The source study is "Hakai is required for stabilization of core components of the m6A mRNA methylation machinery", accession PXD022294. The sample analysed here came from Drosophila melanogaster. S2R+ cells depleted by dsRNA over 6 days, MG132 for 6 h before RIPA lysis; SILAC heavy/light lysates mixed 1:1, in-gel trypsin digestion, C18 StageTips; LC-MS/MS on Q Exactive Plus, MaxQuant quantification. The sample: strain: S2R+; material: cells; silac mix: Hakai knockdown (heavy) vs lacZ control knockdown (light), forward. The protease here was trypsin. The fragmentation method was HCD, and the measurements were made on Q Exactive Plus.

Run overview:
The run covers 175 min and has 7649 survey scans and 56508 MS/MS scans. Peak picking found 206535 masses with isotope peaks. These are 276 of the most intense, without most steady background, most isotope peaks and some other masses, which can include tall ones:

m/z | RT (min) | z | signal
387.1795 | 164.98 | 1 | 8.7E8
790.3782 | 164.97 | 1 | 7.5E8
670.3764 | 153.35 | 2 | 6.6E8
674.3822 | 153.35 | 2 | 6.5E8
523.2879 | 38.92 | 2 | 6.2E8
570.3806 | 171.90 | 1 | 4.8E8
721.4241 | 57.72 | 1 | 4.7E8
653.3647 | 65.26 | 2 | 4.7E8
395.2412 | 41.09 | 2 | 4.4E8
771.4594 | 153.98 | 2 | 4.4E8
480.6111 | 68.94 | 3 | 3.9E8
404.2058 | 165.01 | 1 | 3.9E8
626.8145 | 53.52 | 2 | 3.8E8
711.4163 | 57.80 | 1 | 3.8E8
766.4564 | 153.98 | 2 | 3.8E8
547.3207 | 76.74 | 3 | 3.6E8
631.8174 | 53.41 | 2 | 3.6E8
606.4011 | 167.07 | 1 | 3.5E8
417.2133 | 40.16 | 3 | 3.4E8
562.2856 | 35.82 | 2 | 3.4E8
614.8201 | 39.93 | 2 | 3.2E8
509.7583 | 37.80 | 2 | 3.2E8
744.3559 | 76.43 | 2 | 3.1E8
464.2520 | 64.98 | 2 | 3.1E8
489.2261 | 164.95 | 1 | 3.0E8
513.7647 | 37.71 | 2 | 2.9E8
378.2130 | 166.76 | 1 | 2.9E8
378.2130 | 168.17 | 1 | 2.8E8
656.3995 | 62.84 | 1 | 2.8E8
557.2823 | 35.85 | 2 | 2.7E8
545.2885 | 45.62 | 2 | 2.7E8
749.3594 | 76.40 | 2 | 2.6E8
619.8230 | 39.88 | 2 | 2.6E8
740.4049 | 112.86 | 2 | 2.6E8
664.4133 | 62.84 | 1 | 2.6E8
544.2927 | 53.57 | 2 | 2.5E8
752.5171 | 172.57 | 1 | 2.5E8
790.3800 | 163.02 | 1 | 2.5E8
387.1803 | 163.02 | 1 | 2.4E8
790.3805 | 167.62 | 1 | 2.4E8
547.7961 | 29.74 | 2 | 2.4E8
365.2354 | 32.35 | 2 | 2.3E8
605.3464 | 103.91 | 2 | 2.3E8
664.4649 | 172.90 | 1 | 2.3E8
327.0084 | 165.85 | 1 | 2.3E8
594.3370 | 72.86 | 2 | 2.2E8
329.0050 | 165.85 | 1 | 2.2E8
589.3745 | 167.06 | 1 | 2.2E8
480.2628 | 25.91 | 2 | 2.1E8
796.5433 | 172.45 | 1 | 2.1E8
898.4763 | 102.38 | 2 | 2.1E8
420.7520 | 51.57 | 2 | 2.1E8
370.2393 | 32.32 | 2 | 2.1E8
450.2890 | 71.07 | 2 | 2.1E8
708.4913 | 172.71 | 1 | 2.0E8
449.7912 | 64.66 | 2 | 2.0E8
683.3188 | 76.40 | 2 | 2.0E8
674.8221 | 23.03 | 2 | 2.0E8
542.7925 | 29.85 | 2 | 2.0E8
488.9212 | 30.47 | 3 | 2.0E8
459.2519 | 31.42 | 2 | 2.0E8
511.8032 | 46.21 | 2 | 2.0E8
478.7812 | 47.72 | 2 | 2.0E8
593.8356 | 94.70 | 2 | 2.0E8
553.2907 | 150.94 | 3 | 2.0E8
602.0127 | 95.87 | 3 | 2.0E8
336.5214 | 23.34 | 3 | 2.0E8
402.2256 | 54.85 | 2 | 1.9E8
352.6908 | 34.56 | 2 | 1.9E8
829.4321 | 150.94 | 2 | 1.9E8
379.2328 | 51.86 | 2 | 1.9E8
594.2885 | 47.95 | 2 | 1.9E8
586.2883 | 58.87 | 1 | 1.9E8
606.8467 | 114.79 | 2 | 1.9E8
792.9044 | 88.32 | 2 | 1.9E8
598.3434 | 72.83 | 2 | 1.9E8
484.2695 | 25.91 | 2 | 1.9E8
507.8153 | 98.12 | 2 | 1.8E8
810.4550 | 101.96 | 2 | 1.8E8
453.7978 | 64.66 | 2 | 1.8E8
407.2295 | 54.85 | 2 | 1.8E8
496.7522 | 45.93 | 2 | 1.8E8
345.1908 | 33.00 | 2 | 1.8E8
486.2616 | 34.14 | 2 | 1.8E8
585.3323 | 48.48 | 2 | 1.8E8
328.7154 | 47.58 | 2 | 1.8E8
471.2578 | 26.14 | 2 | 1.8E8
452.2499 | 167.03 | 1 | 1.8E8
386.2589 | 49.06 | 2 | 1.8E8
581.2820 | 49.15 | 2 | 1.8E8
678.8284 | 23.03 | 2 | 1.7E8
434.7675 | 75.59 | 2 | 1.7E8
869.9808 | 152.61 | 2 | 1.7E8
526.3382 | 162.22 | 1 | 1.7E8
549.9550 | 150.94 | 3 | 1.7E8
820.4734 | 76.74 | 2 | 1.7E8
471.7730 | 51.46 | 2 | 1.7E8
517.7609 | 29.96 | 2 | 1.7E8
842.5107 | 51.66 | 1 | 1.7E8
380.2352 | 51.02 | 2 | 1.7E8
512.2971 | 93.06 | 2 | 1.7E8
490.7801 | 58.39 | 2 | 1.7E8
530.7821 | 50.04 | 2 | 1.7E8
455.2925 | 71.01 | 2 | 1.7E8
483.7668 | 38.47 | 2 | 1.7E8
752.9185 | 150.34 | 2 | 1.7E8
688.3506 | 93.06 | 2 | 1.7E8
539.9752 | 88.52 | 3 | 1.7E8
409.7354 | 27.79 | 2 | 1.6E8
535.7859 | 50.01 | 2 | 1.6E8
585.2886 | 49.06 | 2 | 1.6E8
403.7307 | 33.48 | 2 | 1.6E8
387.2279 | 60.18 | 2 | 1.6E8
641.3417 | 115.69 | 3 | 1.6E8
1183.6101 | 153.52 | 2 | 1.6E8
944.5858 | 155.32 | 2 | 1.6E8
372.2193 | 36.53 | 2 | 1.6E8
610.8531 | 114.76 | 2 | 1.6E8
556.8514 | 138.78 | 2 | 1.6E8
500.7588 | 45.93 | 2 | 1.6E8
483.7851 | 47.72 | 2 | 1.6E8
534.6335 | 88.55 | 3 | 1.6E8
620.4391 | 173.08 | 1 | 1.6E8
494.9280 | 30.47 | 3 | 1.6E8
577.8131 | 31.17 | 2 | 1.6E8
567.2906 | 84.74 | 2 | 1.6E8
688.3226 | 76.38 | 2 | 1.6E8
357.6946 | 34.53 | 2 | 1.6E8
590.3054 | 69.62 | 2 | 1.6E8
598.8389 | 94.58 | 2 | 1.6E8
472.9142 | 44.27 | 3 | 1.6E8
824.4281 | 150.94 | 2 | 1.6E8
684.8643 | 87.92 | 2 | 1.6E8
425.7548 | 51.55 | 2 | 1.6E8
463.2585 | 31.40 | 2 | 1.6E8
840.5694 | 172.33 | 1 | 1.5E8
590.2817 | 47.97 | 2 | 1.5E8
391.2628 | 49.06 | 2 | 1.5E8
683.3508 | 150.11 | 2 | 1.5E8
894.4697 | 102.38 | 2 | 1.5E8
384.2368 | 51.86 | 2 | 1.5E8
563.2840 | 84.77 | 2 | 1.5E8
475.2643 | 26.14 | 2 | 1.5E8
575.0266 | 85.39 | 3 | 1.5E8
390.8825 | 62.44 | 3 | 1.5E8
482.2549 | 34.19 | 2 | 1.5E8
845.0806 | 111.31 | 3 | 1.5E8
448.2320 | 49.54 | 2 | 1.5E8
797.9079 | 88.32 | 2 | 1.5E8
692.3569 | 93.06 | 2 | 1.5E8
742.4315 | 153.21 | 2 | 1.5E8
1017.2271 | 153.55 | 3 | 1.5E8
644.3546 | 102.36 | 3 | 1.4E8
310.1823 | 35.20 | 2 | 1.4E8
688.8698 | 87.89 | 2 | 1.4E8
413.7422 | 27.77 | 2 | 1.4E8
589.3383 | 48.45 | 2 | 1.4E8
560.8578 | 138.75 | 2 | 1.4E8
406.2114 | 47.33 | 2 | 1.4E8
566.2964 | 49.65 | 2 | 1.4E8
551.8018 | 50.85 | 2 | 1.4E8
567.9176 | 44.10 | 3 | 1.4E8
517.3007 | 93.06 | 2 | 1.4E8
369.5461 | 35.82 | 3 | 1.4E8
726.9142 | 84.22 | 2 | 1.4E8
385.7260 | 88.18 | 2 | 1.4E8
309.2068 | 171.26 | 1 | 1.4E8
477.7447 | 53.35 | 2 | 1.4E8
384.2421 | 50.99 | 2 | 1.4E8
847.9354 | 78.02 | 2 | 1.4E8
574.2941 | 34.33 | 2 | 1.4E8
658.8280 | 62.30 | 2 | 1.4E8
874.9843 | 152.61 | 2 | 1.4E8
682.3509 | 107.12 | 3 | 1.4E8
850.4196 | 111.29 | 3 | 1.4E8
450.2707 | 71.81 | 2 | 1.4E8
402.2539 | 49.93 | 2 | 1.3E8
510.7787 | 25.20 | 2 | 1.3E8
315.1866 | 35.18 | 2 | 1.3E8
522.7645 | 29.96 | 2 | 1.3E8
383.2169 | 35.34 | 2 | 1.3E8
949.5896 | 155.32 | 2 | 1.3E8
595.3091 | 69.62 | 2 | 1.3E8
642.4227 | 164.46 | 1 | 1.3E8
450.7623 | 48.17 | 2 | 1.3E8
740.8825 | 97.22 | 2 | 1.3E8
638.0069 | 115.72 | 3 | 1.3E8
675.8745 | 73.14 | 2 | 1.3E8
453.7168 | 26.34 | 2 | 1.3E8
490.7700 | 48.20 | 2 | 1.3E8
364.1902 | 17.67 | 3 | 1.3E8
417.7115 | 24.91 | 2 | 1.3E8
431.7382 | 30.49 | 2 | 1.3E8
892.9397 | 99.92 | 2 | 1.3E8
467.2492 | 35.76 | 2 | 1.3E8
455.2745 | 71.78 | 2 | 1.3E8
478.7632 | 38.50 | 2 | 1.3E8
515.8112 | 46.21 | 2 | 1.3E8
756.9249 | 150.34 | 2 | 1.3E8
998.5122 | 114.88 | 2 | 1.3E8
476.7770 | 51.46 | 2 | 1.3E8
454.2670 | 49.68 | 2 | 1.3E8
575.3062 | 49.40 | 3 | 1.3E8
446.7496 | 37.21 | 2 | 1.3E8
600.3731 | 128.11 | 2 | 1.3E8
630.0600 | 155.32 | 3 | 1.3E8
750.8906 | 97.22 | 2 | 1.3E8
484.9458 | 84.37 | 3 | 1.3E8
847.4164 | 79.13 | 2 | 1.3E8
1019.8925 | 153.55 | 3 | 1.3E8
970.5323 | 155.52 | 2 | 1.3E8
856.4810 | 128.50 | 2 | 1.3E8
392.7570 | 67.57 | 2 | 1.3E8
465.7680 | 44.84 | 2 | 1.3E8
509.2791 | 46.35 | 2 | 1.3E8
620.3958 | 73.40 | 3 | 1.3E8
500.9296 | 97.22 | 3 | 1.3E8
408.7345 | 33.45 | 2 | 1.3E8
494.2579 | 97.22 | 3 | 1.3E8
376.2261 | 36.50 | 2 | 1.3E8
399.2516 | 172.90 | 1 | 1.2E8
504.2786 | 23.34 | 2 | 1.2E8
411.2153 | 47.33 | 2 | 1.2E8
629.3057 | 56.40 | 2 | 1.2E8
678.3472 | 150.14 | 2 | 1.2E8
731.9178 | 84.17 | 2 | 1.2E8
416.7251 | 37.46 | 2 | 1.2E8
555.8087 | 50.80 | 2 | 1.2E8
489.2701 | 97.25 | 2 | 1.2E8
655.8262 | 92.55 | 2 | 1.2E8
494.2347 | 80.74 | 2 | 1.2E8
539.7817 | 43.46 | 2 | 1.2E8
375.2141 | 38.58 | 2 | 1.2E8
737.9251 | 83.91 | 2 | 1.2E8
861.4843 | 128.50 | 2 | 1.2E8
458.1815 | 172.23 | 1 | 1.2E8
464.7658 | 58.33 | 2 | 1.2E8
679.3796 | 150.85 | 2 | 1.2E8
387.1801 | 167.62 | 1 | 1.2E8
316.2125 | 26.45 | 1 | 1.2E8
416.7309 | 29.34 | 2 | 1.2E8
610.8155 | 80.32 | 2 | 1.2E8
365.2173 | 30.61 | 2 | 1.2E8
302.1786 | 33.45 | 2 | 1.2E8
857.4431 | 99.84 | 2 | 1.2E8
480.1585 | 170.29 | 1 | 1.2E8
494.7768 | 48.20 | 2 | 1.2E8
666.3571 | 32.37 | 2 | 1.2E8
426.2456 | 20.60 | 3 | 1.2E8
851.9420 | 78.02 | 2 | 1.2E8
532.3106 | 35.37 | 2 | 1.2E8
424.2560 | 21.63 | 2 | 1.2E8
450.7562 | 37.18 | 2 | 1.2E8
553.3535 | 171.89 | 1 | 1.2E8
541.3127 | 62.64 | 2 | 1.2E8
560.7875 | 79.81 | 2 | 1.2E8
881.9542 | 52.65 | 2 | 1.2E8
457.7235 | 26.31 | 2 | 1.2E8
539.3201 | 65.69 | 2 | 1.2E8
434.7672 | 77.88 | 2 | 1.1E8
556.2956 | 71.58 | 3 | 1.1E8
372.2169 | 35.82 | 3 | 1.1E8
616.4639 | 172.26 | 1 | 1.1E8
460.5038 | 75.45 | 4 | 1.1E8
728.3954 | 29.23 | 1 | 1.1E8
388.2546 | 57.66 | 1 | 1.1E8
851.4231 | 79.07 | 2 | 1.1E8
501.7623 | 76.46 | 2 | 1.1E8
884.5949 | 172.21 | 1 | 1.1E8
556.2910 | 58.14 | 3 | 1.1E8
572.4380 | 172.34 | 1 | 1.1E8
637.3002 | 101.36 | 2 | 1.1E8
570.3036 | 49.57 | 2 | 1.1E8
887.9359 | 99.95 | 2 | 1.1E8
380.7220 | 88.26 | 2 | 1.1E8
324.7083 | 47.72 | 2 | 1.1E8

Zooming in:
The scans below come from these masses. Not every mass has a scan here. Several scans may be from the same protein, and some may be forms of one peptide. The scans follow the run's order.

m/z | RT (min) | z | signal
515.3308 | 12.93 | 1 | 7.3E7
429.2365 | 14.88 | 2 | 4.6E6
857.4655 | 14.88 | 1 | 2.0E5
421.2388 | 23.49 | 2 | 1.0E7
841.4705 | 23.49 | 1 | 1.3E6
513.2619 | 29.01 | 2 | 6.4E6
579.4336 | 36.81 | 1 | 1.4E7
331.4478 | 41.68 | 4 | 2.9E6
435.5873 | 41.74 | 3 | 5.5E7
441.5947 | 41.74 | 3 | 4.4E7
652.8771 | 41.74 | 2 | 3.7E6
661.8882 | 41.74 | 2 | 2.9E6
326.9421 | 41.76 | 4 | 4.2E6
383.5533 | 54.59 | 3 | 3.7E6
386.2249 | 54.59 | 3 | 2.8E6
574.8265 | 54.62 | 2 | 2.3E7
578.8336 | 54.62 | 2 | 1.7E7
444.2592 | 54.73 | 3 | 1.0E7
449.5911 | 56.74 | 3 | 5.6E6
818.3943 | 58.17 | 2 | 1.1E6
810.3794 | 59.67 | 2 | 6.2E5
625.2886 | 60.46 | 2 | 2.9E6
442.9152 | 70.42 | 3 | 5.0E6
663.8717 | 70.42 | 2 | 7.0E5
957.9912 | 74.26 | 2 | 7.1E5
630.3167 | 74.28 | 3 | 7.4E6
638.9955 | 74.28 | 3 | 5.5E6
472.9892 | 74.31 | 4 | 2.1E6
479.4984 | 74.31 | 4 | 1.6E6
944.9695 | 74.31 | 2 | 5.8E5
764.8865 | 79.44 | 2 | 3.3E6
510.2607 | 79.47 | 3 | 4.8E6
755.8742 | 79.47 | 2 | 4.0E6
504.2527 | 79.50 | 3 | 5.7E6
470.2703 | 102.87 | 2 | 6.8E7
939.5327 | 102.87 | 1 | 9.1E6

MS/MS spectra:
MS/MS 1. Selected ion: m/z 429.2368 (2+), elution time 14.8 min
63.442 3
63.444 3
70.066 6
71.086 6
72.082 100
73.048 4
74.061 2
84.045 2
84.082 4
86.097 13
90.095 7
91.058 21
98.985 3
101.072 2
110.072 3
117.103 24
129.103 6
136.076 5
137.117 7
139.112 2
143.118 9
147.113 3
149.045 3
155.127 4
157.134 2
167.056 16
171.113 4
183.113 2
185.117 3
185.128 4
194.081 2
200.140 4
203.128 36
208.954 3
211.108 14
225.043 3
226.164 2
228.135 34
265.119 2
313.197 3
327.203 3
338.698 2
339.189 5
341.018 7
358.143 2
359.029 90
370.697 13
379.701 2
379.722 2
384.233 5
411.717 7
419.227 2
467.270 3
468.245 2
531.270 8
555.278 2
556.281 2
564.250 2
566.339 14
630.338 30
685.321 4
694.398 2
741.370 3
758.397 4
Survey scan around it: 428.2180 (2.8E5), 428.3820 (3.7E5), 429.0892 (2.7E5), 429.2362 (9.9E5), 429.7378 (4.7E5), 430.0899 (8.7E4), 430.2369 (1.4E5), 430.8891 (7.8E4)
Ion assignments:
- y1, 155.127
- y2, 226.164
- y3, 313.197
- y4, 384.233
- y5, 531.270
- y6, 630.338
- y7, 758.397
- y7 2+, 379.701
- b2, 228.135
- b3, 327.203
- y1-H2O, 137.117
- y5-CH4SO, 467.270
- y6-CH4SO, 566.339
- y7-CH4SO, 694.398
- y7-NH3, 741.370
- y7-H2O 2+, 370.697
- b2-NH3, 211.108
- a2, 200.140
- imm. V, 72.082
- imm. Q-NH3, 84.045
- imm. Q, 101.072
Proposed sequence: VQVM(ox)ASAK(+8)
Estimated probability: 99%

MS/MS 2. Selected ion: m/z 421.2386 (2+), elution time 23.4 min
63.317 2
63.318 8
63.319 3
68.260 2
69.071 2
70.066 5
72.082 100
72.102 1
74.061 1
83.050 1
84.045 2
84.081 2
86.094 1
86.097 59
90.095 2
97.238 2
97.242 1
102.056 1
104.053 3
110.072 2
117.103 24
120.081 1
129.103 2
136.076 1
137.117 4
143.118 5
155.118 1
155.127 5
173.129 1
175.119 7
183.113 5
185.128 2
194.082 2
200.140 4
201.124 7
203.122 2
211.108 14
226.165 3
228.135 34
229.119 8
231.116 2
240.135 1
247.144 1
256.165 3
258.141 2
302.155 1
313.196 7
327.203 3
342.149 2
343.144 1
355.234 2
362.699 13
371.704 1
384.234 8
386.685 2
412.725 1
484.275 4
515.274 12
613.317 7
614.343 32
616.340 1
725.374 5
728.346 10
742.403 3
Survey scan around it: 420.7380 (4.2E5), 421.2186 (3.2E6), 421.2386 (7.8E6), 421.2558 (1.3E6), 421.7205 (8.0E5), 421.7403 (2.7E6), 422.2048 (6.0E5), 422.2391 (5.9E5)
Against scan 1, this peptide measures about 16.00 Da lighter. Shared peaks include that scan's b2, b3, y1, y2, y3 and y4. Moved by the same mass, divided by the ion's charge: scan 1's y5 to 515.274, y6 to 614.343, y7 to 742.403, y7 2+ to 371.704.
Ion assignments:
- y1, 155.127
- y2, 226.165
- y3, 313.196
- y4, 384.234
- y5, 515.274
- y5 2+, 258.141
- y6, 614.343
- y7, 742.403
- y7 2+, 371.704
- b2, 228.135
- b3, 327.203
- y1-H2O, 137.117
- y7-NH3, 725.374
- y7-H2O 2+, 362.699
- b2-NH3, 211.108
- a2, 200.140
- precursor-NH3 2+, 412.725
- int(VM-CO), 203.122
- int(VM), 231.116
- int(VMA), 302.155
- imm. V, 72.082
- imm. Q-NH3, 84.045
- imm. M, 104.053
Proposed sequence: VQVMASAK(+8)
Estimated probability: 99%

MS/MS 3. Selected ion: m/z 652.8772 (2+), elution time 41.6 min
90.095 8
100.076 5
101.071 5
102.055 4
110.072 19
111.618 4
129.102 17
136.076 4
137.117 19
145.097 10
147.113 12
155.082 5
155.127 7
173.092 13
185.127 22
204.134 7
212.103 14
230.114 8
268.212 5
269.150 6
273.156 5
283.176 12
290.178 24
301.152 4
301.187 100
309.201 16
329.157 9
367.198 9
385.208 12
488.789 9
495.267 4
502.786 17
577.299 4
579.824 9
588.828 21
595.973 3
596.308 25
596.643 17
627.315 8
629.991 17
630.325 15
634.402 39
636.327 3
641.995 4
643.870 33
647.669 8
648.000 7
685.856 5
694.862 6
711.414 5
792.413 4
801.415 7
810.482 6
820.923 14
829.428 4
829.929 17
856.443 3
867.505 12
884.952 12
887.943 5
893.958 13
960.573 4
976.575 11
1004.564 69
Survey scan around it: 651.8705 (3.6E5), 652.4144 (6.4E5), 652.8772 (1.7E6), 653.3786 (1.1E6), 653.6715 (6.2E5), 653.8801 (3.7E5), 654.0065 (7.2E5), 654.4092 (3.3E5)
Ion assignments:
- y1, 147.113
- y2, 204.134
- y3, 301.187
- y5, 495.267
- b3, 329.157
- b7, 711.414
- b8, 810.482
- b9, 867.505
- b10, 1004.564
- b10 2+, 502.786
- b12 2+, 579.824
- y1-H2O, 129.102
- y3-H2O, 283.176
- a10, 976.575
- precursor-H2O 2+, 643.870
- imm. H, 110.072
Proposed sequence: RGDIIGVVGHPGK
Estimated probability: 99%

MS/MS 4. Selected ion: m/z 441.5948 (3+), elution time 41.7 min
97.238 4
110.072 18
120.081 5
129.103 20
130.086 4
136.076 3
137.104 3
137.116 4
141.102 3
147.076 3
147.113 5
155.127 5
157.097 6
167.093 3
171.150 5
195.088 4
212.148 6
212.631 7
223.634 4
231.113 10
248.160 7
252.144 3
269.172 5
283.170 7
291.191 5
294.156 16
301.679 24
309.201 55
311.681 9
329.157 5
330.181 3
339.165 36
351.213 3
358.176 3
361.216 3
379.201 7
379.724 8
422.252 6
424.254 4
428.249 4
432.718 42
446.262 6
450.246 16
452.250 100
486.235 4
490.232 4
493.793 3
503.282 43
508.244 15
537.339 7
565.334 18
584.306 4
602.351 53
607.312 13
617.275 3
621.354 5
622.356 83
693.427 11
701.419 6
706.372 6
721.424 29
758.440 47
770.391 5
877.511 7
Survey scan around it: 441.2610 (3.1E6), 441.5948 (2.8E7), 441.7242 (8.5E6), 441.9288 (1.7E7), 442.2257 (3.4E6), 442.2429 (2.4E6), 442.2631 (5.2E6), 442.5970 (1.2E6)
Ion assignments:
- y1, 155.127
- y2, 212.148
- y3, 309.201
- y4, 446.262
- y4 2+, 223.634
- y5, 503.282
- y5 2+, 252.144
- y6, 602.351
- y6 2+, 301.679
- y7, 701.419
- y7 2+, 351.213
- y8, 758.440
- y8 2+, 379.724
- b3, 339.165
- b4, 452.250
- b5, 565.334
- b5 2+, 283.170
- b6, 622.356
- b6 2+, 311.681
- b7, 721.424
- b7 2+, 361.216
- b9, 877.511
- y1-H2O, 137.116
- y3-H2O, 291.191
- y4-H2O, 428.249
- a4, 424.254
- a5, 537.339
- a7, 693.427
- int(GV-CO), 129.103
- int(GV), 157.097
- int(GH-CO), 167.093
- int(GH), 195.088
- int(VGH), 294.156
- imm. H, 110.072
Proposed sequence: R(+10)GDIIGVVGHPGK(+8)
Estimated probability: 99%

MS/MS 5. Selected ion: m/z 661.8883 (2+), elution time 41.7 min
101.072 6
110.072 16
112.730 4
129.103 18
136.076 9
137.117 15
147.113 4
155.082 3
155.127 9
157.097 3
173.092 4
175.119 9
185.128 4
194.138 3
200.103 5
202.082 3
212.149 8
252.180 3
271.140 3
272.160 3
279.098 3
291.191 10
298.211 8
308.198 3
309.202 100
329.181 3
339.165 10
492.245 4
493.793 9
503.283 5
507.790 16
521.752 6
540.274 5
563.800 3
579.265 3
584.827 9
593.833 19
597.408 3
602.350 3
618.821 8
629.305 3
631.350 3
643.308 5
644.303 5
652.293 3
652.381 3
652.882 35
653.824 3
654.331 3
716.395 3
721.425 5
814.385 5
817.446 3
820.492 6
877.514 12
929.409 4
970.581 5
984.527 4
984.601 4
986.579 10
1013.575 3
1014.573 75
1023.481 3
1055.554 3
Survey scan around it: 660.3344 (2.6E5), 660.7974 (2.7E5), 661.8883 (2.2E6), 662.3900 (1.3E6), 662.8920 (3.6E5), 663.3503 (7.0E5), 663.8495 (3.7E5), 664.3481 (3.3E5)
Same neutral mass as scan 4, at another charge and at about the same time. The peaks in common include scan 4's b3, b7, b9, y1, y2, y3, y5 and y6.
Ion assignments:
- y1, 155.127
- y2, 212.149
- y3, 309.202
- y5, 503.283
- y6, 602.350
- y10, 984.601
- b3, 339.165
- b7, 721.425
- b8, 820.492
- b9, 877.514
- b10, 1014.573
- b10 2+, 507.790
- b12 2+, 584.827
- y1-H2O, 137.117
- y2-H2O, 194.138
- y3-H2O, 291.191
- a10, 986.579
- precursor-H2O 2+, 652.882
- int(GV-CO), 129.103
- int(PG), 155.082
- int(GV), 157.097
- imm. H, 110.072
Proposed sequence: R(+10)GDIIGVVGHPGK(+8)
Estimated probability: 99%

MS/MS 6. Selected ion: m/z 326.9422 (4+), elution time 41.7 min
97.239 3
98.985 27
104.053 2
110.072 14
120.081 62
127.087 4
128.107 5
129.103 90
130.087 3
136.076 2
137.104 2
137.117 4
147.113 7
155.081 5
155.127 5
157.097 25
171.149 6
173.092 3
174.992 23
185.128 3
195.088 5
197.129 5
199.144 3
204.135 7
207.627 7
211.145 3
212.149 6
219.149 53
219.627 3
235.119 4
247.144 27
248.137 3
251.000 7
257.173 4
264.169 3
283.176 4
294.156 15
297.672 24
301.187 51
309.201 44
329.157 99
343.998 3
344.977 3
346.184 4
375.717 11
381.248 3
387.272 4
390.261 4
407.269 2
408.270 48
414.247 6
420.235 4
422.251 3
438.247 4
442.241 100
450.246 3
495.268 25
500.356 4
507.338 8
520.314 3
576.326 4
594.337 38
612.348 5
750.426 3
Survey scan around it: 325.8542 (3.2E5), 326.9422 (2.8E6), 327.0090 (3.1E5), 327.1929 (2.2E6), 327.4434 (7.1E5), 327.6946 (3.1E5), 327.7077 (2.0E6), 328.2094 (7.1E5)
The same neutral mass as scan 3, in a different charge state and at about the same time. The peaks in common include that scan's b3, y1, y2, y3 and y5.
Ion assignments:
- y1, 147.113
- y2, 204.135
- y3, 301.187
- y4, 438.247
- y4 2+, 219.627
- y5, 495.268
- y5 2+, 248.137
- y6, 594.337
- y6 2+, 297.672
- y8, 750.426
- y8 2+, 375.717
- b3, 329.157
- b4, 442.241
- b6, 612.348
- y1-H2O, 129.103
- y1-NH3, 130.087
- y3-H2O, 283.176
- y4-H2O, 420.235
- a4, 414.247
- int(PG-CO), 127.087
- int(PG), 155.081
- int(GV), 157.097
- int(VV-CO), 171.149
- int(GH), 195.088
- int(VV), 199.144
- int(HP), 235.119
- int(VGH), 294.156
- imm. H, 110.072
Proposed sequence: RGDIIGVVGHPGK
Estimated probability: 99%

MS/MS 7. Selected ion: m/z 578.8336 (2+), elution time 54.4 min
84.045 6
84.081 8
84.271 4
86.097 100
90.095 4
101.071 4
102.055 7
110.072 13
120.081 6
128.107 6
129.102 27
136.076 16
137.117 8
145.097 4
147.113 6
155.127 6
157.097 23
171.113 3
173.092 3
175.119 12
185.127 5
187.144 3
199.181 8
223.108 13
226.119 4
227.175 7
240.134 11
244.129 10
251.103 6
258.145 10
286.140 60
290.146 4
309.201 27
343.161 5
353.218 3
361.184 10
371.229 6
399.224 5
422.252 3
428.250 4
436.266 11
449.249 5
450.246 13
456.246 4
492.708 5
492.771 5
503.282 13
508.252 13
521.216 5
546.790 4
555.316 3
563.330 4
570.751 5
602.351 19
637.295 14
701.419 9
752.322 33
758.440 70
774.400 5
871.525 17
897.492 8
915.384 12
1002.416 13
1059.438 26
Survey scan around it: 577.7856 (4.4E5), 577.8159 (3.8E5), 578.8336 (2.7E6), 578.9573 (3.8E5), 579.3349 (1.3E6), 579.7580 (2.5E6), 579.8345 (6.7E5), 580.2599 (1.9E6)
Against scan 5, the neutral mass is about 166.11 Da lighter. The peaks in common include that scan's y1, y3, y5 and y6. Moved by the same mass: that scan's b7 to 555.316 (b6 here).
Ion assignments:
- y1, 155.127
- y3, 309.201
- y5, 503.282
- y6, 602.351
- y7, 701.419
- y8, 758.440
- y9, 871.525
- y9 2+, 436.266
- b3, 286.140
- b4, 399.224
- b5, 456.246
- b6, 555.316
- y1-H2O, 137.117
- y4-H2O, 428.250
- b11-H2O 2+, 492.771
- a3, 258.145
- a4, 371.229
- int(GV-CO), 129.102
- int(GV), 157.097
- int(IG), 171.113
- int(II-CO), 199.181
- int(II), 227.175
- imm. L/I, 86.097
- imm. H, 110.072
Proposed sequence: GDIIGVVGHPGK(+8)
Estimated probability: 99%

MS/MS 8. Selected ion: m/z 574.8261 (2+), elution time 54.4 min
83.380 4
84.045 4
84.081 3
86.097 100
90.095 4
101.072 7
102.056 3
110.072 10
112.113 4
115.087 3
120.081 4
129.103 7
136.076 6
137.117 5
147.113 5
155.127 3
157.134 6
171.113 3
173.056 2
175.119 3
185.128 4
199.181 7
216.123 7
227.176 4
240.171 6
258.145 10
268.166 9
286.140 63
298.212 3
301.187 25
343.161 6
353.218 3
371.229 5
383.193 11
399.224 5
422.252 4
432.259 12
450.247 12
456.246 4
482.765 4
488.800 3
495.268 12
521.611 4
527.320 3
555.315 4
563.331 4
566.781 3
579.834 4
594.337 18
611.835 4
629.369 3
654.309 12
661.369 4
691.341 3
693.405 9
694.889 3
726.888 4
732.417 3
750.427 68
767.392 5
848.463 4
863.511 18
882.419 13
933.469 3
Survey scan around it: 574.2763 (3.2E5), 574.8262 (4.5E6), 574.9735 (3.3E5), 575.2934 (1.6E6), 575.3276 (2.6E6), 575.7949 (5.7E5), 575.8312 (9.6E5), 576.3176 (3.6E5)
Against scan 7, the neutral mass is about 8.02 Da lighter. The peaks in common include scan 7's b3, b4, b5 and b6. Moved by the same mass: that scan's y1 to 147.113, y3 to 301.187, y5 to 495.268, y6 to 594.337, y7 to 693.405.
Ion assignments:
- y1, 147.113
- y3, 301.187
- y5, 495.268
- y6, 594.337
- y7, 693.405
- y8, 750.427
- y9, 863.511
- y9 2+, 432.259
- y10 2+, 488.800
- b2, 173.056
- b3, 286.140
- b4, 399.224
- b5, 456.246
- b6, 555.315
- b9, 848.463
- y1-H2O, 129.103
- a3, 258.145
- a4, 371.229
- a6, 527.320
- int(IG), 171.113
- int(II-CO), 199.181
- int(II), 227.176
- imm. K-NH3, 84.081
- imm. L/I, 86.097
- imm. H, 110.072
Proposed sequence: GDIIGVVGHPGK
Estimated probability: 99%

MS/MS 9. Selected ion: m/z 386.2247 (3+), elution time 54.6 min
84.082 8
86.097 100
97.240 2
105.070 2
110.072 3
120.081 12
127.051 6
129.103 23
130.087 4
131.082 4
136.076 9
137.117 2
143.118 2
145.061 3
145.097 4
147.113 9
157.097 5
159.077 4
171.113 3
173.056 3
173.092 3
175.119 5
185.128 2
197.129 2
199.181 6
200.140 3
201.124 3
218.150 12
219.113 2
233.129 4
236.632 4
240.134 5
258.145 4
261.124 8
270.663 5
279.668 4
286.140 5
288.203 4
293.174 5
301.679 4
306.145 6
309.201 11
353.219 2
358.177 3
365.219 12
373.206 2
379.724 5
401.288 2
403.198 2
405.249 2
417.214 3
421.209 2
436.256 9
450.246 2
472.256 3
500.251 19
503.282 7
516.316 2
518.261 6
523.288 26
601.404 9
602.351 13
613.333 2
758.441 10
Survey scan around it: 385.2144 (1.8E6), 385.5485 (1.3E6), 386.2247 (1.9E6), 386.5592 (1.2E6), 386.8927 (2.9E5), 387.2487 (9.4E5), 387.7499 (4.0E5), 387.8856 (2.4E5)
The same neutral mass as scan 7, at another charge and at about the same time. Recurring here: scan 7's b3, y3, y5, y6 and y8.
Ion assignments:
- y3, 309.201
- y5, 503.282
- y6, 602.351
- y6 2+, 301.679
- y8, 758.441
- y8 2+, 379.724
- b2, 173.056
- b3, 286.140
- y1-H2O, 137.117
- a2, 145.061
- a3, 258.145
- imm. L/I, 86.097
- imm. H, 110.072
Proposed sequence: GDIIGVVGHPGK(+8)
Estimated probability: 99%

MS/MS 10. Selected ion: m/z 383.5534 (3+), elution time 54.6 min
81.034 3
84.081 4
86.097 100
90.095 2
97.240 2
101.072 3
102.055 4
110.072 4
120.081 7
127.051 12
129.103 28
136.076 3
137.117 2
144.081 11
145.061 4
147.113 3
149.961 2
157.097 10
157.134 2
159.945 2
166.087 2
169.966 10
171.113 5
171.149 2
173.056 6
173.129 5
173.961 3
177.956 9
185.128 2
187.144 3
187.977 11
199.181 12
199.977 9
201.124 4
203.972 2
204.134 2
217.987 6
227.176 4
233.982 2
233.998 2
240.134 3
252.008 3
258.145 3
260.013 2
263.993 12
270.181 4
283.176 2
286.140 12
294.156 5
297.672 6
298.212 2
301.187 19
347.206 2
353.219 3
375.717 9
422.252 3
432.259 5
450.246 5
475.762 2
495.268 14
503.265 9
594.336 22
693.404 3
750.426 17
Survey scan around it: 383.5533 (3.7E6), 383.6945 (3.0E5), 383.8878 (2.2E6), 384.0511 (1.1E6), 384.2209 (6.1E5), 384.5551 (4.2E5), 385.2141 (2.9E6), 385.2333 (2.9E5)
Same neutral mass as scan 8, at another charge and at about the same time. Recurring here: that scan's b3, y1, y3, y5, y6, y7, y8 and y9 2+.
Ion assignments:
- y1, 147.113
- y2, 204.134
- y3, 301.187
- y5, 495.268
- y6, 594.336
- y6 2+, 297.672
- y7, 693.404
- y7 2+, 347.206
- y8, 750.426
- y8 2+, 375.717
- y9 2+, 432.259
- b2, 173.056
- b3, 286.140
- y1-H2O, 129.103
- y3-H2O, 283.176
- a2, 145.061
- a3, 258.145
- int(GV), 157.097
- int(IG), 171.113
- int(II-CO), 199.181
- int(II), 227.176
- int(IGV), 270.181
- int(VGH), 294.156
- imm. K-NH3, 84.081
- imm. L/I, 86.097
- imm. H, 110.072
Proposed sequence: GDIIGVVGHPGK
Estimated probability: 99%

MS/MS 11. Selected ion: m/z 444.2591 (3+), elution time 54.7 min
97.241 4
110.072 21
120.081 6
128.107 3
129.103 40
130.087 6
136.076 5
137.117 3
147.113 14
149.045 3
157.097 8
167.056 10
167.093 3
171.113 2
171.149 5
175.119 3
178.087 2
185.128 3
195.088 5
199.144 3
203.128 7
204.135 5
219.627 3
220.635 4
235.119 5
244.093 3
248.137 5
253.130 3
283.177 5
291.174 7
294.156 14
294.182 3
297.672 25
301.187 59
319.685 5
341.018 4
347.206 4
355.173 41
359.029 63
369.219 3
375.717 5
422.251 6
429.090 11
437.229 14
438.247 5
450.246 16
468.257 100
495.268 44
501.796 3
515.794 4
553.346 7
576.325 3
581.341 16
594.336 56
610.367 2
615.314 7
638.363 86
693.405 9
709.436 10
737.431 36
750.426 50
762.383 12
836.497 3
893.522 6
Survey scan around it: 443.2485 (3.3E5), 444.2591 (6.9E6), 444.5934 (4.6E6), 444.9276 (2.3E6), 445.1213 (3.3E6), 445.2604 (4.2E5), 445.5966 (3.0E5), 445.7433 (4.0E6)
Compared with scan 3, the neutral mass is about 26.02 Da heavier. Shared peaks include that scan's y1, y2, y3 and y5. Shifted by that mass, divided by the ion's charge: that scan's b3 to 355.173, b7 to 737.431, b8 to 836.497, b9 to 893.522, b10 2+ to 515.794.
Ion assignments:
- y1, 147.113
- y2, 204.135
- y3, 301.187
- y4, 438.247
- y4 2+, 219.627
- y5, 495.268
- y5 2+, 248.137
- y6, 594.336
- y6 2+, 297.672
- y7, 693.405
- y7 2+, 347.206
- y8, 750.426
- y8 2+, 375.717
- b3, 355.173
- b4, 468.257
- b5, 581.341
- b5 2+, 291.174
- b6, 638.363
- b6 2+, 319.685
- b7, 737.431
- b7 2+, 369.219
- b8, 836.497
- b9, 893.522
- b10 2+, 515.794
- y1-H2O, 129.103
- y1-NH3, 130.087
- y3-H2O, 283.177
- b4-H2O, 450.246
- a5, 553.346
- a6, 610.367
- a7, 709.436
- int(GV), 157.097
- int(GH-CO), 167.093
- int(IG), 171.113
- int(VV-CO), 171.149
- int(GH), 195.088
- int(VV), 199.144
- int(HP), 235.119
- int(VGH), 294.156
- imm. H, 110.072
Proposed sequence: (+26)-RGDIIGVVGHPGK
Estimated probability: 75%

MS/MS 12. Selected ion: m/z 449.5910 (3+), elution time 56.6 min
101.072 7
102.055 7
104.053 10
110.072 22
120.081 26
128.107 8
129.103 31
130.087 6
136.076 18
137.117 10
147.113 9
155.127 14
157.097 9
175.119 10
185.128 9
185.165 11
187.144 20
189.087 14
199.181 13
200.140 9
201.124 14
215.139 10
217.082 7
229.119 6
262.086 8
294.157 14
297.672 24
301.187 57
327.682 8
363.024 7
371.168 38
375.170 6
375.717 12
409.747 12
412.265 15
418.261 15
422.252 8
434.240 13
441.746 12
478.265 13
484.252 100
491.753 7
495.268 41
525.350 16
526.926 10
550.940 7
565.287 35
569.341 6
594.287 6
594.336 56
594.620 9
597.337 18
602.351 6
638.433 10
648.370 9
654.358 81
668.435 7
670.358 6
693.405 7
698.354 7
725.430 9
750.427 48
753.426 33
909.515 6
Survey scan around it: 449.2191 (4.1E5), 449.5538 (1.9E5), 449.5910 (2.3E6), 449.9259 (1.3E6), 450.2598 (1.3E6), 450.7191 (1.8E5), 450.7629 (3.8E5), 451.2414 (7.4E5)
Against scan 3, this peptide measures about 42.01 Da heavier. The peaks in common include that scan's y1, y3 and y5. Shifted by that mass: scan 3's b3 to 371.168, b7 to 753.426, b9 to 909.515.
Ion assignments:
- y1, 147.113
- y3, 301.187
- y5, 495.268
- y6, 594.336
- y6 2+, 297.672
- y7, 693.405
- y8, 750.427
- y8 2+, 375.717
- b3, 371.168
- b4, 484.252
- b5, 597.337
- b6, 654.358
- b6 2+, 327.682
- b7, 753.426
- b9, 909.515
- y1-H2O, 129.103
- y1-NH3, 130.087
- a5, 569.341
- a7, 725.430
- int(GV), 157.097
- int(DI-CO), 201.124
- int(DI), 229.119
- int(VGH), 294.157
- imm. H, 110.072
Proposed sequence: (ac)-RGDIIGVVGHPGK
Estimated probability: 70%

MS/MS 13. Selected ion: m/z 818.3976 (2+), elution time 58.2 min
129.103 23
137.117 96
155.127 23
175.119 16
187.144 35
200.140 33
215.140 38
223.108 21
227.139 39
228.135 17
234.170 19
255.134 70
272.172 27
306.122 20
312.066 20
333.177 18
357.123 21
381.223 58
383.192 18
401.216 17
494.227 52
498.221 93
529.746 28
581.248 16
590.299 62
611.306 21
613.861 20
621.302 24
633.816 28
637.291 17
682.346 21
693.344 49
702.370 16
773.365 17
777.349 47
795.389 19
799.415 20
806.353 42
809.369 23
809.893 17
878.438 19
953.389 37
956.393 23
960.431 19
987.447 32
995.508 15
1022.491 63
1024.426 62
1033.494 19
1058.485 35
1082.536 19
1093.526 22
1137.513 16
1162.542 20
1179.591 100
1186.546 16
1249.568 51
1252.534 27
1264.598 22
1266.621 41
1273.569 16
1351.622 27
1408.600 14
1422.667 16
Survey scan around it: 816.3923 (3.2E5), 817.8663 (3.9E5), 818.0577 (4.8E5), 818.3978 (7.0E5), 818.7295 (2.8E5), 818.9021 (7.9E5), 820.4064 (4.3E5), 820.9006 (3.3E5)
Ion assignments:
- y1, 155.127
- y9, 1033.494
- y10, 1162.542
- y11, 1249.568
- y12 2+, 693.344
- y1-H2O, 137.117
- y6-H2O, 682.346
- a2, 223.108
Proposed sequence: SYK(+8)SEADFEIDTSK(+8)
Estimated probability: 60%

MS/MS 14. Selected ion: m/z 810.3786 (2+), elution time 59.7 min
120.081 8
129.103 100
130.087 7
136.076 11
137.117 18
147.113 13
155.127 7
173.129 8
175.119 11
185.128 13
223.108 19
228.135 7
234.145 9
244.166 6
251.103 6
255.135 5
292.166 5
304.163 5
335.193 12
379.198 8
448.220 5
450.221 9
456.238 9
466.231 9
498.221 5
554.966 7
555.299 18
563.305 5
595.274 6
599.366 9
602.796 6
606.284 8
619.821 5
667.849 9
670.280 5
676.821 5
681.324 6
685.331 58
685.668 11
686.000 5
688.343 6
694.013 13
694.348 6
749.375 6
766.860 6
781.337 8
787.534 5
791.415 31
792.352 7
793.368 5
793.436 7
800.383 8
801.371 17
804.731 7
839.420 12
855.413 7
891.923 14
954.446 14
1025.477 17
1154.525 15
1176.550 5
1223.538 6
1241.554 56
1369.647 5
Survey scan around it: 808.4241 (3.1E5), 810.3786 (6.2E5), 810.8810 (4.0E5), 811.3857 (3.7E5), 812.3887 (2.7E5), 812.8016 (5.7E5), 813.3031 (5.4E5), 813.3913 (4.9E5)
Ion assignments:
- y1, 147.113
- y2, 234.145
- y3, 335.193
- y4, 450.221
- y5, 563.305
- y7, 839.420
- y8, 954.446
- y9, 1025.477
- y10, 1154.525
- y11, 1241.554
- y12, 1369.647
- y12 2+, 685.331
- y13 2+, 766.860
- b2, 251.103
- b3, 379.198
- b4, 466.231
- b5, 595.274
- b7, 781.337
- y1-H2O, 129.103
- y1-NH3, 130.087
- y11-H2O, 1223.538
- y12-NH3 2+, 676.821
- b4-H2O, 448.220
- a2, 223.108
- precursor-H2O 2+, 801.371
- int(YK), 292.166
- imm. F, 120.081
- imm. Y, 136.076
Proposed sequence: SYKSEADFEIDTSK
Estimated probability: 99%

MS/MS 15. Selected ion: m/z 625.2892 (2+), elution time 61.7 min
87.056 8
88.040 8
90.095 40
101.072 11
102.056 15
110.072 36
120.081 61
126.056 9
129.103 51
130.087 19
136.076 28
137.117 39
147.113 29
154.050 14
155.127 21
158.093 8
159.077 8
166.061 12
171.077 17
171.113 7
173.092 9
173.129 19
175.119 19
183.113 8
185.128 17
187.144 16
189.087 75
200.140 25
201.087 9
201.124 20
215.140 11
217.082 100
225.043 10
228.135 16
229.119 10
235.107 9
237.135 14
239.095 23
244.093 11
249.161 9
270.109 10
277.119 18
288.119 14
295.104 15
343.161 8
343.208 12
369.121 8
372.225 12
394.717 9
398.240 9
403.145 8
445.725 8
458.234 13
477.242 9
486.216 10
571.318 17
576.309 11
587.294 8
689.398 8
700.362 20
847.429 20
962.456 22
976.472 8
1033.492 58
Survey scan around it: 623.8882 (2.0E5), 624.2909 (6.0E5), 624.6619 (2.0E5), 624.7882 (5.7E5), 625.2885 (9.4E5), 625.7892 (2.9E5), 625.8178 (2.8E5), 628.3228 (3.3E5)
Ion assignments:
- y1, 155.127
- y3, 343.208
- y4, 458.234
- y5, 571.318
- y6, 700.362
- y7, 847.429
- y8, 962.456
- y9, 1033.492
- b2, 217.082
- b3, 288.119
- b4, 403.145
- y1-H2O, 137.117
- b3-H2O, 270.109
- a2, 189.087
- imm. D, 88.040
- imm. E, 102.056
- imm. F, 120.081
Proposed sequence: SEADFEIDTSK(+8)
Estimated probability: 99%

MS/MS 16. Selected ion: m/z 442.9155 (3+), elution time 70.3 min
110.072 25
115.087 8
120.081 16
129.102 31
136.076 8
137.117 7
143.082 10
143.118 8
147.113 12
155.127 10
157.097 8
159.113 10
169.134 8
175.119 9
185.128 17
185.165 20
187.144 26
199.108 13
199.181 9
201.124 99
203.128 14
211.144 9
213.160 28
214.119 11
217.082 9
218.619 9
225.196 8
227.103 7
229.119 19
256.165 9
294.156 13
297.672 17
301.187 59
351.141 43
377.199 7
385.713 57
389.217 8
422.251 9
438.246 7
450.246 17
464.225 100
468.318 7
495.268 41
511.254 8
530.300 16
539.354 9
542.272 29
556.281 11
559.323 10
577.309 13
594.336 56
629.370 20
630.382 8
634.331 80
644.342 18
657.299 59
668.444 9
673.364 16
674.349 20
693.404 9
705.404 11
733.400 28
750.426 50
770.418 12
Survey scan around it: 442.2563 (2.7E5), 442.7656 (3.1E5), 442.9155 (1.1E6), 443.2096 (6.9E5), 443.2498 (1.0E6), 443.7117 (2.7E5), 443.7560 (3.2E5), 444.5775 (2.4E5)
Against scan 3, the neutral mass is about 21.98 Da heavier. Recurring here: that scan's y1, y3 and y5. Shifted by that mass: scan 3's b3 to 351.141, b7 to 733.400.
Ion assignments:
- y1, 147.113
- y3, 301.187
- y4, 438.246
- y5, 495.268
- y6, 594.336
- y6 2+, 297.672
- y7, 693.404
- y8, 750.426
- b3, 351.141
- b4, 464.225
- b5, 577.309
- b6, 634.331
- b7, 733.400
- y1-H2O, 129.102
- a7, 705.404
- int(GVV), 256.165
- int(VGH), 294.156
- imm. H, 110.072
Proposed sequence: RGDIIGVVGHPGK with a sodium ion in place of a proton (+21.982 Da); the site is not settled
Estimated probability: 90%

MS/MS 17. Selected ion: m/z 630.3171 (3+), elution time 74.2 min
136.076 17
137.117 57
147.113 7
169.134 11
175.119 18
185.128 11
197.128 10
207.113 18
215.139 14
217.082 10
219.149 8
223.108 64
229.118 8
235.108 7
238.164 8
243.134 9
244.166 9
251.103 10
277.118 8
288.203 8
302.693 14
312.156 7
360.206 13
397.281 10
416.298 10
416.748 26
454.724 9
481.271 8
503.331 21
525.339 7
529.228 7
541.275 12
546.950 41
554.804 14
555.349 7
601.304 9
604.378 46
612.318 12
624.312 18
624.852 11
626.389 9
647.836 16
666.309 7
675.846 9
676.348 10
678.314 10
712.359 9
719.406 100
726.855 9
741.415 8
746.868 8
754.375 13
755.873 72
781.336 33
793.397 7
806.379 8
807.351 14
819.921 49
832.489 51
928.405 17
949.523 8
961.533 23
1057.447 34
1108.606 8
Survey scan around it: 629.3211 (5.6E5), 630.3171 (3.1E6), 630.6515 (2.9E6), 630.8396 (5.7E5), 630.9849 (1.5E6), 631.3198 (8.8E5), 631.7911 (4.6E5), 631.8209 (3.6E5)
Against scan 14, this peptide measures about 269.19 Da heavier. The peaks in common include that scan's b2 and b7. Moved by the same mass: that scan's y1 to 416.298 (y3 here), y2 to 503.331 (y4 here), y3 to 604.378 (y5 here), y4 to 719.406 (y6 here), y5 to 832.489 (y7 here).
Ion assignments:
- y1, 175.119
- y2, 288.203
- y3, 416.298
- y4, 503.331
- y5, 604.378
- y5 2+, 302.693
- y6, 719.406
- y6 2+, 360.206
- y7, 832.489
- y7 2+, 416.748
- y8, 961.533
- y8 2+, 481.271
- y9, 1108.606
- y9 2+, 554.804
- y10 2+, 612.318
- y11 2+, 647.836
- y12 2+, 712.359
- y13 2+, 755.873
- y14 2+, 819.921
- y14 3+, 546.950
- y15 3+, 601.304
- b2, 251.103
- b6, 666.309
- b7, 781.336
- b8, 928.405
- b9, 1057.447
- b9 2+, 529.228
- y13-H2O 2+, 746.868
- a2, 223.108
- precursor-H2O 3+, 624.312
- int(EI-CO), 215.139
- int(SE), 217.082
- int(ID), 229.118
- int(EI), 243.134
- int(FE), 277.118
- imm. Y, 136.076
Proposed sequence: SYKSEADFEIDTSKLR
Estimated probability: 99%

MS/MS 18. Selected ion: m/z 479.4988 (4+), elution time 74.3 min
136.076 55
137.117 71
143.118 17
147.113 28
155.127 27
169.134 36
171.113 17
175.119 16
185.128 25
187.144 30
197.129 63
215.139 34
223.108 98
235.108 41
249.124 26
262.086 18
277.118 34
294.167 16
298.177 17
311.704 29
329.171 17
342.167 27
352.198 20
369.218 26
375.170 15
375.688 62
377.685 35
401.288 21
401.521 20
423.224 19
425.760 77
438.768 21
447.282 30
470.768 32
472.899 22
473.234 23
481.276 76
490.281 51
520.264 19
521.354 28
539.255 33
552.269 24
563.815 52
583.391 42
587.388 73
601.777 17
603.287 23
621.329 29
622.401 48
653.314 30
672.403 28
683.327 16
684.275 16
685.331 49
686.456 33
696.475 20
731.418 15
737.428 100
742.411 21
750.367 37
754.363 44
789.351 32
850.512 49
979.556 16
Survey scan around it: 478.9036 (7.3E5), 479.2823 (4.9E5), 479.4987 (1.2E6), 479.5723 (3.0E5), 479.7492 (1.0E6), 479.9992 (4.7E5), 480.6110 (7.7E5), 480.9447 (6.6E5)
Ion assignments:
- y1, 185.128
- y4, 521.354
- y5, 622.401
- y5 2+, 311.704
- y6, 737.428
- y6 2+, 369.218
- y7, 850.512
- y7 2+, 425.760
- y8, 979.556
- y8 2+, 490.281
- y9 2+, 563.815
- y10 2+, 621.329
- b5, 603.287
- b7, 789.351
- y8-H2O 2+, 481.276
- a2, 223.108
- imm. Y, 136.076
Proposed sequence: SYK(+8)SEADFEIDTSK(+8)LR(+10)
Estimated probability: 99%

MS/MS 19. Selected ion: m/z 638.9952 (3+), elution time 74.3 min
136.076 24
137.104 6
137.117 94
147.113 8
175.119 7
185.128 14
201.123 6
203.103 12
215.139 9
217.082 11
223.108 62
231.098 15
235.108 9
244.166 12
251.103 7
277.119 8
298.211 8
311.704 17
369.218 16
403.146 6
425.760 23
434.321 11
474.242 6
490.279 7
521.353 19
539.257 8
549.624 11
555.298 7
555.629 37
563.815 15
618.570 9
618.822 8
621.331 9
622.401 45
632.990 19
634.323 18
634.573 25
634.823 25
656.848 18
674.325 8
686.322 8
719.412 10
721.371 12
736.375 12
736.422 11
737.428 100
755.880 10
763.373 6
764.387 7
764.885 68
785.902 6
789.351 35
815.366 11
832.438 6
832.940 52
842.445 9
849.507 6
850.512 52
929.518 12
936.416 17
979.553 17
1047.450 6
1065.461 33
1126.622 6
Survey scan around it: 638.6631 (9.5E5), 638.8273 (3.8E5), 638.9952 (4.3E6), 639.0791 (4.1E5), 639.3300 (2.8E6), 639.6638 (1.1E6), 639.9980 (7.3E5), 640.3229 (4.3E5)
The same neutral mass as scan 18, at another charge and at about the same time. The peaks in common include that scan's y6, y6 2+, y7, y7 2+, y8, y8 2+, y9 2+ and y10 2+.
Ion assignments:
- y1, 185.128
- y2, 298.211
- y3, 434.321
- y4, 521.353
- y5, 622.401
- y5 2+, 311.704
- y6, 737.428
- y6 2+, 369.218
- y7, 850.512
- y7 2+, 425.760
- y8, 979.553
- y8 2+, 490.279
- y9, 1126.622
- y9 2+, 563.815
- y10 2+, 621.331
- y11 2+, 656.848
- y12 2+, 721.371
- y13 2+, 764.885
- y14 2+, 832.940
- y14 3+, 555.629
- b2, 251.103
- b4, 474.242
- b6, 674.325
- b7, 789.351
- b8, 936.416
- b9, 1065.461
- y6-H2O, 719.412
- y9-NH3 2+, 555.298
- y13-H2O 2+, 755.880
- b9-H2O, 1047.450
- a2, 223.108
- precursor-H2O 3+, 632.990
- int(SE), 217.082
- int(FE), 277.119
- int(SEAD), 403.146
- imm. Y, 136.076
Proposed sequence: SYK(+8)SEADFEIDTSK(+8)LR(+10)
Estimated probability: 99%

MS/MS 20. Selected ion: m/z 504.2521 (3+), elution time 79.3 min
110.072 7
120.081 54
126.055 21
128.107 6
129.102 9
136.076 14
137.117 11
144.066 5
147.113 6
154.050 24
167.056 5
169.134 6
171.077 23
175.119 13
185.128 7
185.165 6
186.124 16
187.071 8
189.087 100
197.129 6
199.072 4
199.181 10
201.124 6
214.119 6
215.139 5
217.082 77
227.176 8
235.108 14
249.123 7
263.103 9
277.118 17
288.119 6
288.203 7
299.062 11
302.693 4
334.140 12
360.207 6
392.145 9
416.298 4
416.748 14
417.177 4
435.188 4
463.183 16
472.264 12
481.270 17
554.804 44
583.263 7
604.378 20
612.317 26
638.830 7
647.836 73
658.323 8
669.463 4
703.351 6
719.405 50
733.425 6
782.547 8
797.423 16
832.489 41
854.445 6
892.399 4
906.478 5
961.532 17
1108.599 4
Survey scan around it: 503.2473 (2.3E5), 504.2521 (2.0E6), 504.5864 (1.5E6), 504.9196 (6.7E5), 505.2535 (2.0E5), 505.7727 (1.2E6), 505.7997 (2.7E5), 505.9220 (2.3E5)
Compared with scan 17, this peptide measures about 378.20 Da lighter. The peaks in common include scan 17's y7, y7 2+, y8, y8 2+, y9, y9 2+, y10 2+ and y11 2+. Moved by the same mass: scan 17's b6 to 288.119 (b3 here).
Ion assignments:
- y1, 175.119
- y2, 288.203
- y3, 416.298
- y5, 604.378
- y5 2+, 302.693
- y6, 719.405
- y6 2+, 360.207
- y7, 832.489
- y7 2+, 416.748
- y8, 961.532
- y8 2+, 481.270
- y9, 1108.599
- y9 2+, 554.804
- y10 2+, 612.317
- y11 2+, 647.836
- b2, 217.082
- b3, 288.119
- y8-H2O 2+, 472.264
- y11-H2O 2+, 638.830
- y12-H2O 2+, 703.351
- b2-H2O, 199.072
- a2, 189.087
- int(AD), 187.071
- int(DF-CO), 235.108
- int(FE-CO), 249.123
- int(DF), 263.103
- int(FE), 277.118
- int(ADF), 334.140
- int(DFE), 392.145
- int(EADF), 463.183
- imm. F, 120.081
Proposed sequence: SEADFEIDTSKLR
Estimated probability: 99%

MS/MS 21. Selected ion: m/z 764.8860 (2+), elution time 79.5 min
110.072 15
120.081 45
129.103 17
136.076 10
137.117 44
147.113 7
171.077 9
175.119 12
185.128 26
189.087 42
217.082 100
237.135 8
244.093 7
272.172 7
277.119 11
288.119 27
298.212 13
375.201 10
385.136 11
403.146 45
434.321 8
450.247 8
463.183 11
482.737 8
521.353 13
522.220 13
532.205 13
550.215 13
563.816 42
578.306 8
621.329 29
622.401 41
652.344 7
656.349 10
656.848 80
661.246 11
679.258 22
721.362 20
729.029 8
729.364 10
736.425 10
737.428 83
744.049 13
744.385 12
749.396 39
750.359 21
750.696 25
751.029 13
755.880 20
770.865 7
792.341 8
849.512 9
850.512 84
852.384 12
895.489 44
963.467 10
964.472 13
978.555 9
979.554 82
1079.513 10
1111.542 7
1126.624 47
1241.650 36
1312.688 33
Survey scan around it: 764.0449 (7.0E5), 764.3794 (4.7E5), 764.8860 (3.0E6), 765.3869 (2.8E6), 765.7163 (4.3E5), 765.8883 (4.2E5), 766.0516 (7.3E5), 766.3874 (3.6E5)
Against scan 19, this peptide measures about 386.21 Da lighter. The peaks in common include scan 19's y6, y7, y8, y9, y9 2+, y10 2+, y11 2+ and y12 2+. Moved by the same mass: that scan's b6 to 288.119 (b3 here), b7 to 403.146 (b4 here), b8 to 550.215 (b5 here), b9 to 679.258 (b6 here).
Ion assignments:
- y1, 185.128
- y2, 298.212
- y3, 434.321
- y4, 521.353
- y5, 622.401
- y6, 737.428
- y7, 850.512
- y8, 979.554
- y9, 1126.624
- y9 2+, 563.816
- y10, 1241.650
- y10 2+, 621.329
- y11, 1312.688
- y11 2+, 656.848
- y12 2+, 721.362
- b2, 217.082
- b3, 288.119
- b4, 403.146
- b5, 550.215
- b6, 679.258
- b7, 792.341
- b4-H2O, 385.136
- b5-H2O, 532.205
- b6-H2O, 661.246
- a2, 189.087
- a5, 522.220
- precursor-H2O 2+, 755.880
- int(FE), 277.119
- int(EADF), 463.183
- imm. F, 120.081
Proposed sequence: SEADFEIDTSK(+8)LR(+10)
Estimated probability: 99%

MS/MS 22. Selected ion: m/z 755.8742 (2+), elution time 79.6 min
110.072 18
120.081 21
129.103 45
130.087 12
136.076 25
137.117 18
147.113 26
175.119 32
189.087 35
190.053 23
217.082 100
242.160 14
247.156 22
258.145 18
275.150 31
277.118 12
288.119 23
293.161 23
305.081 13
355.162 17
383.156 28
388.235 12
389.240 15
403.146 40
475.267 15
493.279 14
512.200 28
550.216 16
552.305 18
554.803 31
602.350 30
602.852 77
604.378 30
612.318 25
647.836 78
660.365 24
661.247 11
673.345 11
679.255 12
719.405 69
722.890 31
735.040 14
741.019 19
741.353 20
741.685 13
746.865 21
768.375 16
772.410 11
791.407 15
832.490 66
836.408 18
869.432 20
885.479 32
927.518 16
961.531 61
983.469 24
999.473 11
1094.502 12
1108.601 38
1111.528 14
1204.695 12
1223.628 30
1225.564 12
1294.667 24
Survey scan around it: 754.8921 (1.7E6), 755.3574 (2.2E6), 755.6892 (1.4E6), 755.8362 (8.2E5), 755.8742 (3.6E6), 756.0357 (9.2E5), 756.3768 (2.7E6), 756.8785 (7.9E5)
Same neutral mass as scan 20, in a different charge state and at about the same time. The peaks in common include scan 20's y5, y6, y7, y8, y9, y9 2+, y10 2+ and y11 2+.
Ion assignments:
- y1, 175.119
- y5, 604.378
- y6, 719.405
- y7, 832.490
- y8, 961.531
- y9, 1108.601
- y9 2+, 554.803
- y10, 1223.628
- y10 2+, 612.318
- y11, 1294.667
- y11 2+, 647.836
- b2, 217.082
- b3, 288.119
- b4, 403.146
- b5, 550.216
- b6, 679.255
- b6-H2O, 661.247
- a2, 189.087
- precursor-H2O 2+, 746.865
- int(FE), 277.118
- imm. F, 120.081
Proposed sequence: SEADFEIDTSKLR
Estimated probability: 99%

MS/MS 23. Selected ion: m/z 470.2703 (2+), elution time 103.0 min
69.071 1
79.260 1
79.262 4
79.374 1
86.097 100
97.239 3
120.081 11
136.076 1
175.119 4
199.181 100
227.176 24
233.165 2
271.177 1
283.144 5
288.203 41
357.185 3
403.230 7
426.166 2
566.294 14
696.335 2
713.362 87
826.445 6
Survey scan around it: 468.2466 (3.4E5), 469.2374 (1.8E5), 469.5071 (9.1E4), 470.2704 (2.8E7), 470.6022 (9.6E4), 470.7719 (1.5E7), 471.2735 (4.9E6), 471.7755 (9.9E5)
Ion assignments:
- y1, 175.119
- y2, 288.203
- y3, 403.230
- y4, 566.294
- y5, 713.362
- y5 2+, 357.185
- y6, 826.445
- b2, 227.176
- y2-NH3, 271.177
- y5-NH3, 696.335
- a2, 199.181
- int(FYD), 426.166
- imm. L/I, 86.097
- imm. F, 120.081
- imm. Y, 136.076
Proposed sequence: LIFYDLR
Estimated probability: 99%

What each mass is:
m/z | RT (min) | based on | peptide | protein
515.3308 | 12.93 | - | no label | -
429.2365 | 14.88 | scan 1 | VQVM(ox)ASAK(+8) | LysRS
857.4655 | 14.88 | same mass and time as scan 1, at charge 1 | VQVM(ox)ASAK(+8) | LysRS
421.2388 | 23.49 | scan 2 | VQVMASAK(+8) | LysRS
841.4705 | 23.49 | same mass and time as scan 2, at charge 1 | VQVMASAK(+8) | LysRS
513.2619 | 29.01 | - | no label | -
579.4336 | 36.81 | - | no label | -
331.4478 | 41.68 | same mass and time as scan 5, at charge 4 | R(+10)GDIIGVVGHPGK(+8) | LysRS
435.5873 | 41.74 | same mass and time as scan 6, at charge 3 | RGDIIGVVGHPGK | LysRS
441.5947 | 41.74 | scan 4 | R(+10)GDIIGVVGHPGK(+8) | LysRS
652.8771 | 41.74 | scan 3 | RGDIIGVVGHPGK | LysRS
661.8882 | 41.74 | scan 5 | R(+10)GDIIGVVGHPGK(+8) | LysRS
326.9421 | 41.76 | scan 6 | RGDIIGVVGHPGK | LysRS
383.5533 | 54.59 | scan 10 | GDIIGVVGHPGK | LysRS
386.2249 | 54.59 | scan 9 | GDIIGVVGHPGK(+8) | LysRS
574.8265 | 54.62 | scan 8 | GDIIGVVGHPGK | LysRS
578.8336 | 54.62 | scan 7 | GDIIGVVGHPGK(+8) | LysRS
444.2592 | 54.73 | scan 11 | (+26)-RGDIIGVVGHPGK (uncertain) | LysRS, if the peptide is right
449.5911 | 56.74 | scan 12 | (ac)-RGDIIGVVGHPGK (uncertain) | LysRS, if the peptide is right
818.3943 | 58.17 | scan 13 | SYK(+8)SEADFEIDTSK(+8) (uncertain) | LysRS, if the peptide is right
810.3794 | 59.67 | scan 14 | SYKSEADFEIDTSK | LysRS
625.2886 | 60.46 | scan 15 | SEADFEIDTSK(+8) | LysRS
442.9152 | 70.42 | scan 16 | RGDIIGVVGHPGK, carrying a sodium ion in place of a proton (+21.982 Da) at an undetermined site | LysRS
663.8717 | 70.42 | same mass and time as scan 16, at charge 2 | RGDIIGVVGHPGK and a sodium ion in place of a proton (+21.982 Da), position not fixed by the fragments | LysRS
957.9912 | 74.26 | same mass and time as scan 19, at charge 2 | SYK(+8)SEADFEIDTSK(+8)LR(+10) | LysRS
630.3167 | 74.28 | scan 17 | SYKSEADFEIDTSKLR | LysRS
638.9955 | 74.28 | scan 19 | SYK(+8)SEADFEIDTSK(+8)LR(+10) | LysRS
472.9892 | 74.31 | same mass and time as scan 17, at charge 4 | SYKSEADFEIDTSKLR | LysRS
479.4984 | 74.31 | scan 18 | SYK(+8)SEADFEIDTSK(+8)LR(+10) | LysRS
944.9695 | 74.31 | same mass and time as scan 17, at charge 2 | SYKSEADFEIDTSKLR | LysRS
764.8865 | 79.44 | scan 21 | SEADFEIDTSK(+8)LR(+10) | LysRS
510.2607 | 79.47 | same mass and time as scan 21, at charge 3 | SEADFEIDTSK(+8)LR(+10) | LysRS
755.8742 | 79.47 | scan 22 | SEADFEIDTSKLR | LysRS
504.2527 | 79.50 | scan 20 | SEADFEIDTSKLR | LysRS
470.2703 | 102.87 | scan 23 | LIFYDLR | LysRS
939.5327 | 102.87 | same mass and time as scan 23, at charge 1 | LIFYDLR | LysRS

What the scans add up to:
- Scans 1, 2, 3, 4, 5, 6, 7, 8, 9, 10, 14, 15, 16, 17, 18, 19, 20, 21, 22 and 23: 8 peptides of Lysine--tRNA ligase (LysRS, Q8SXM8). These scans cover residues 125-131 and 137-173 of its 574 residues. Scans 11, 12 and 13 may belong here too.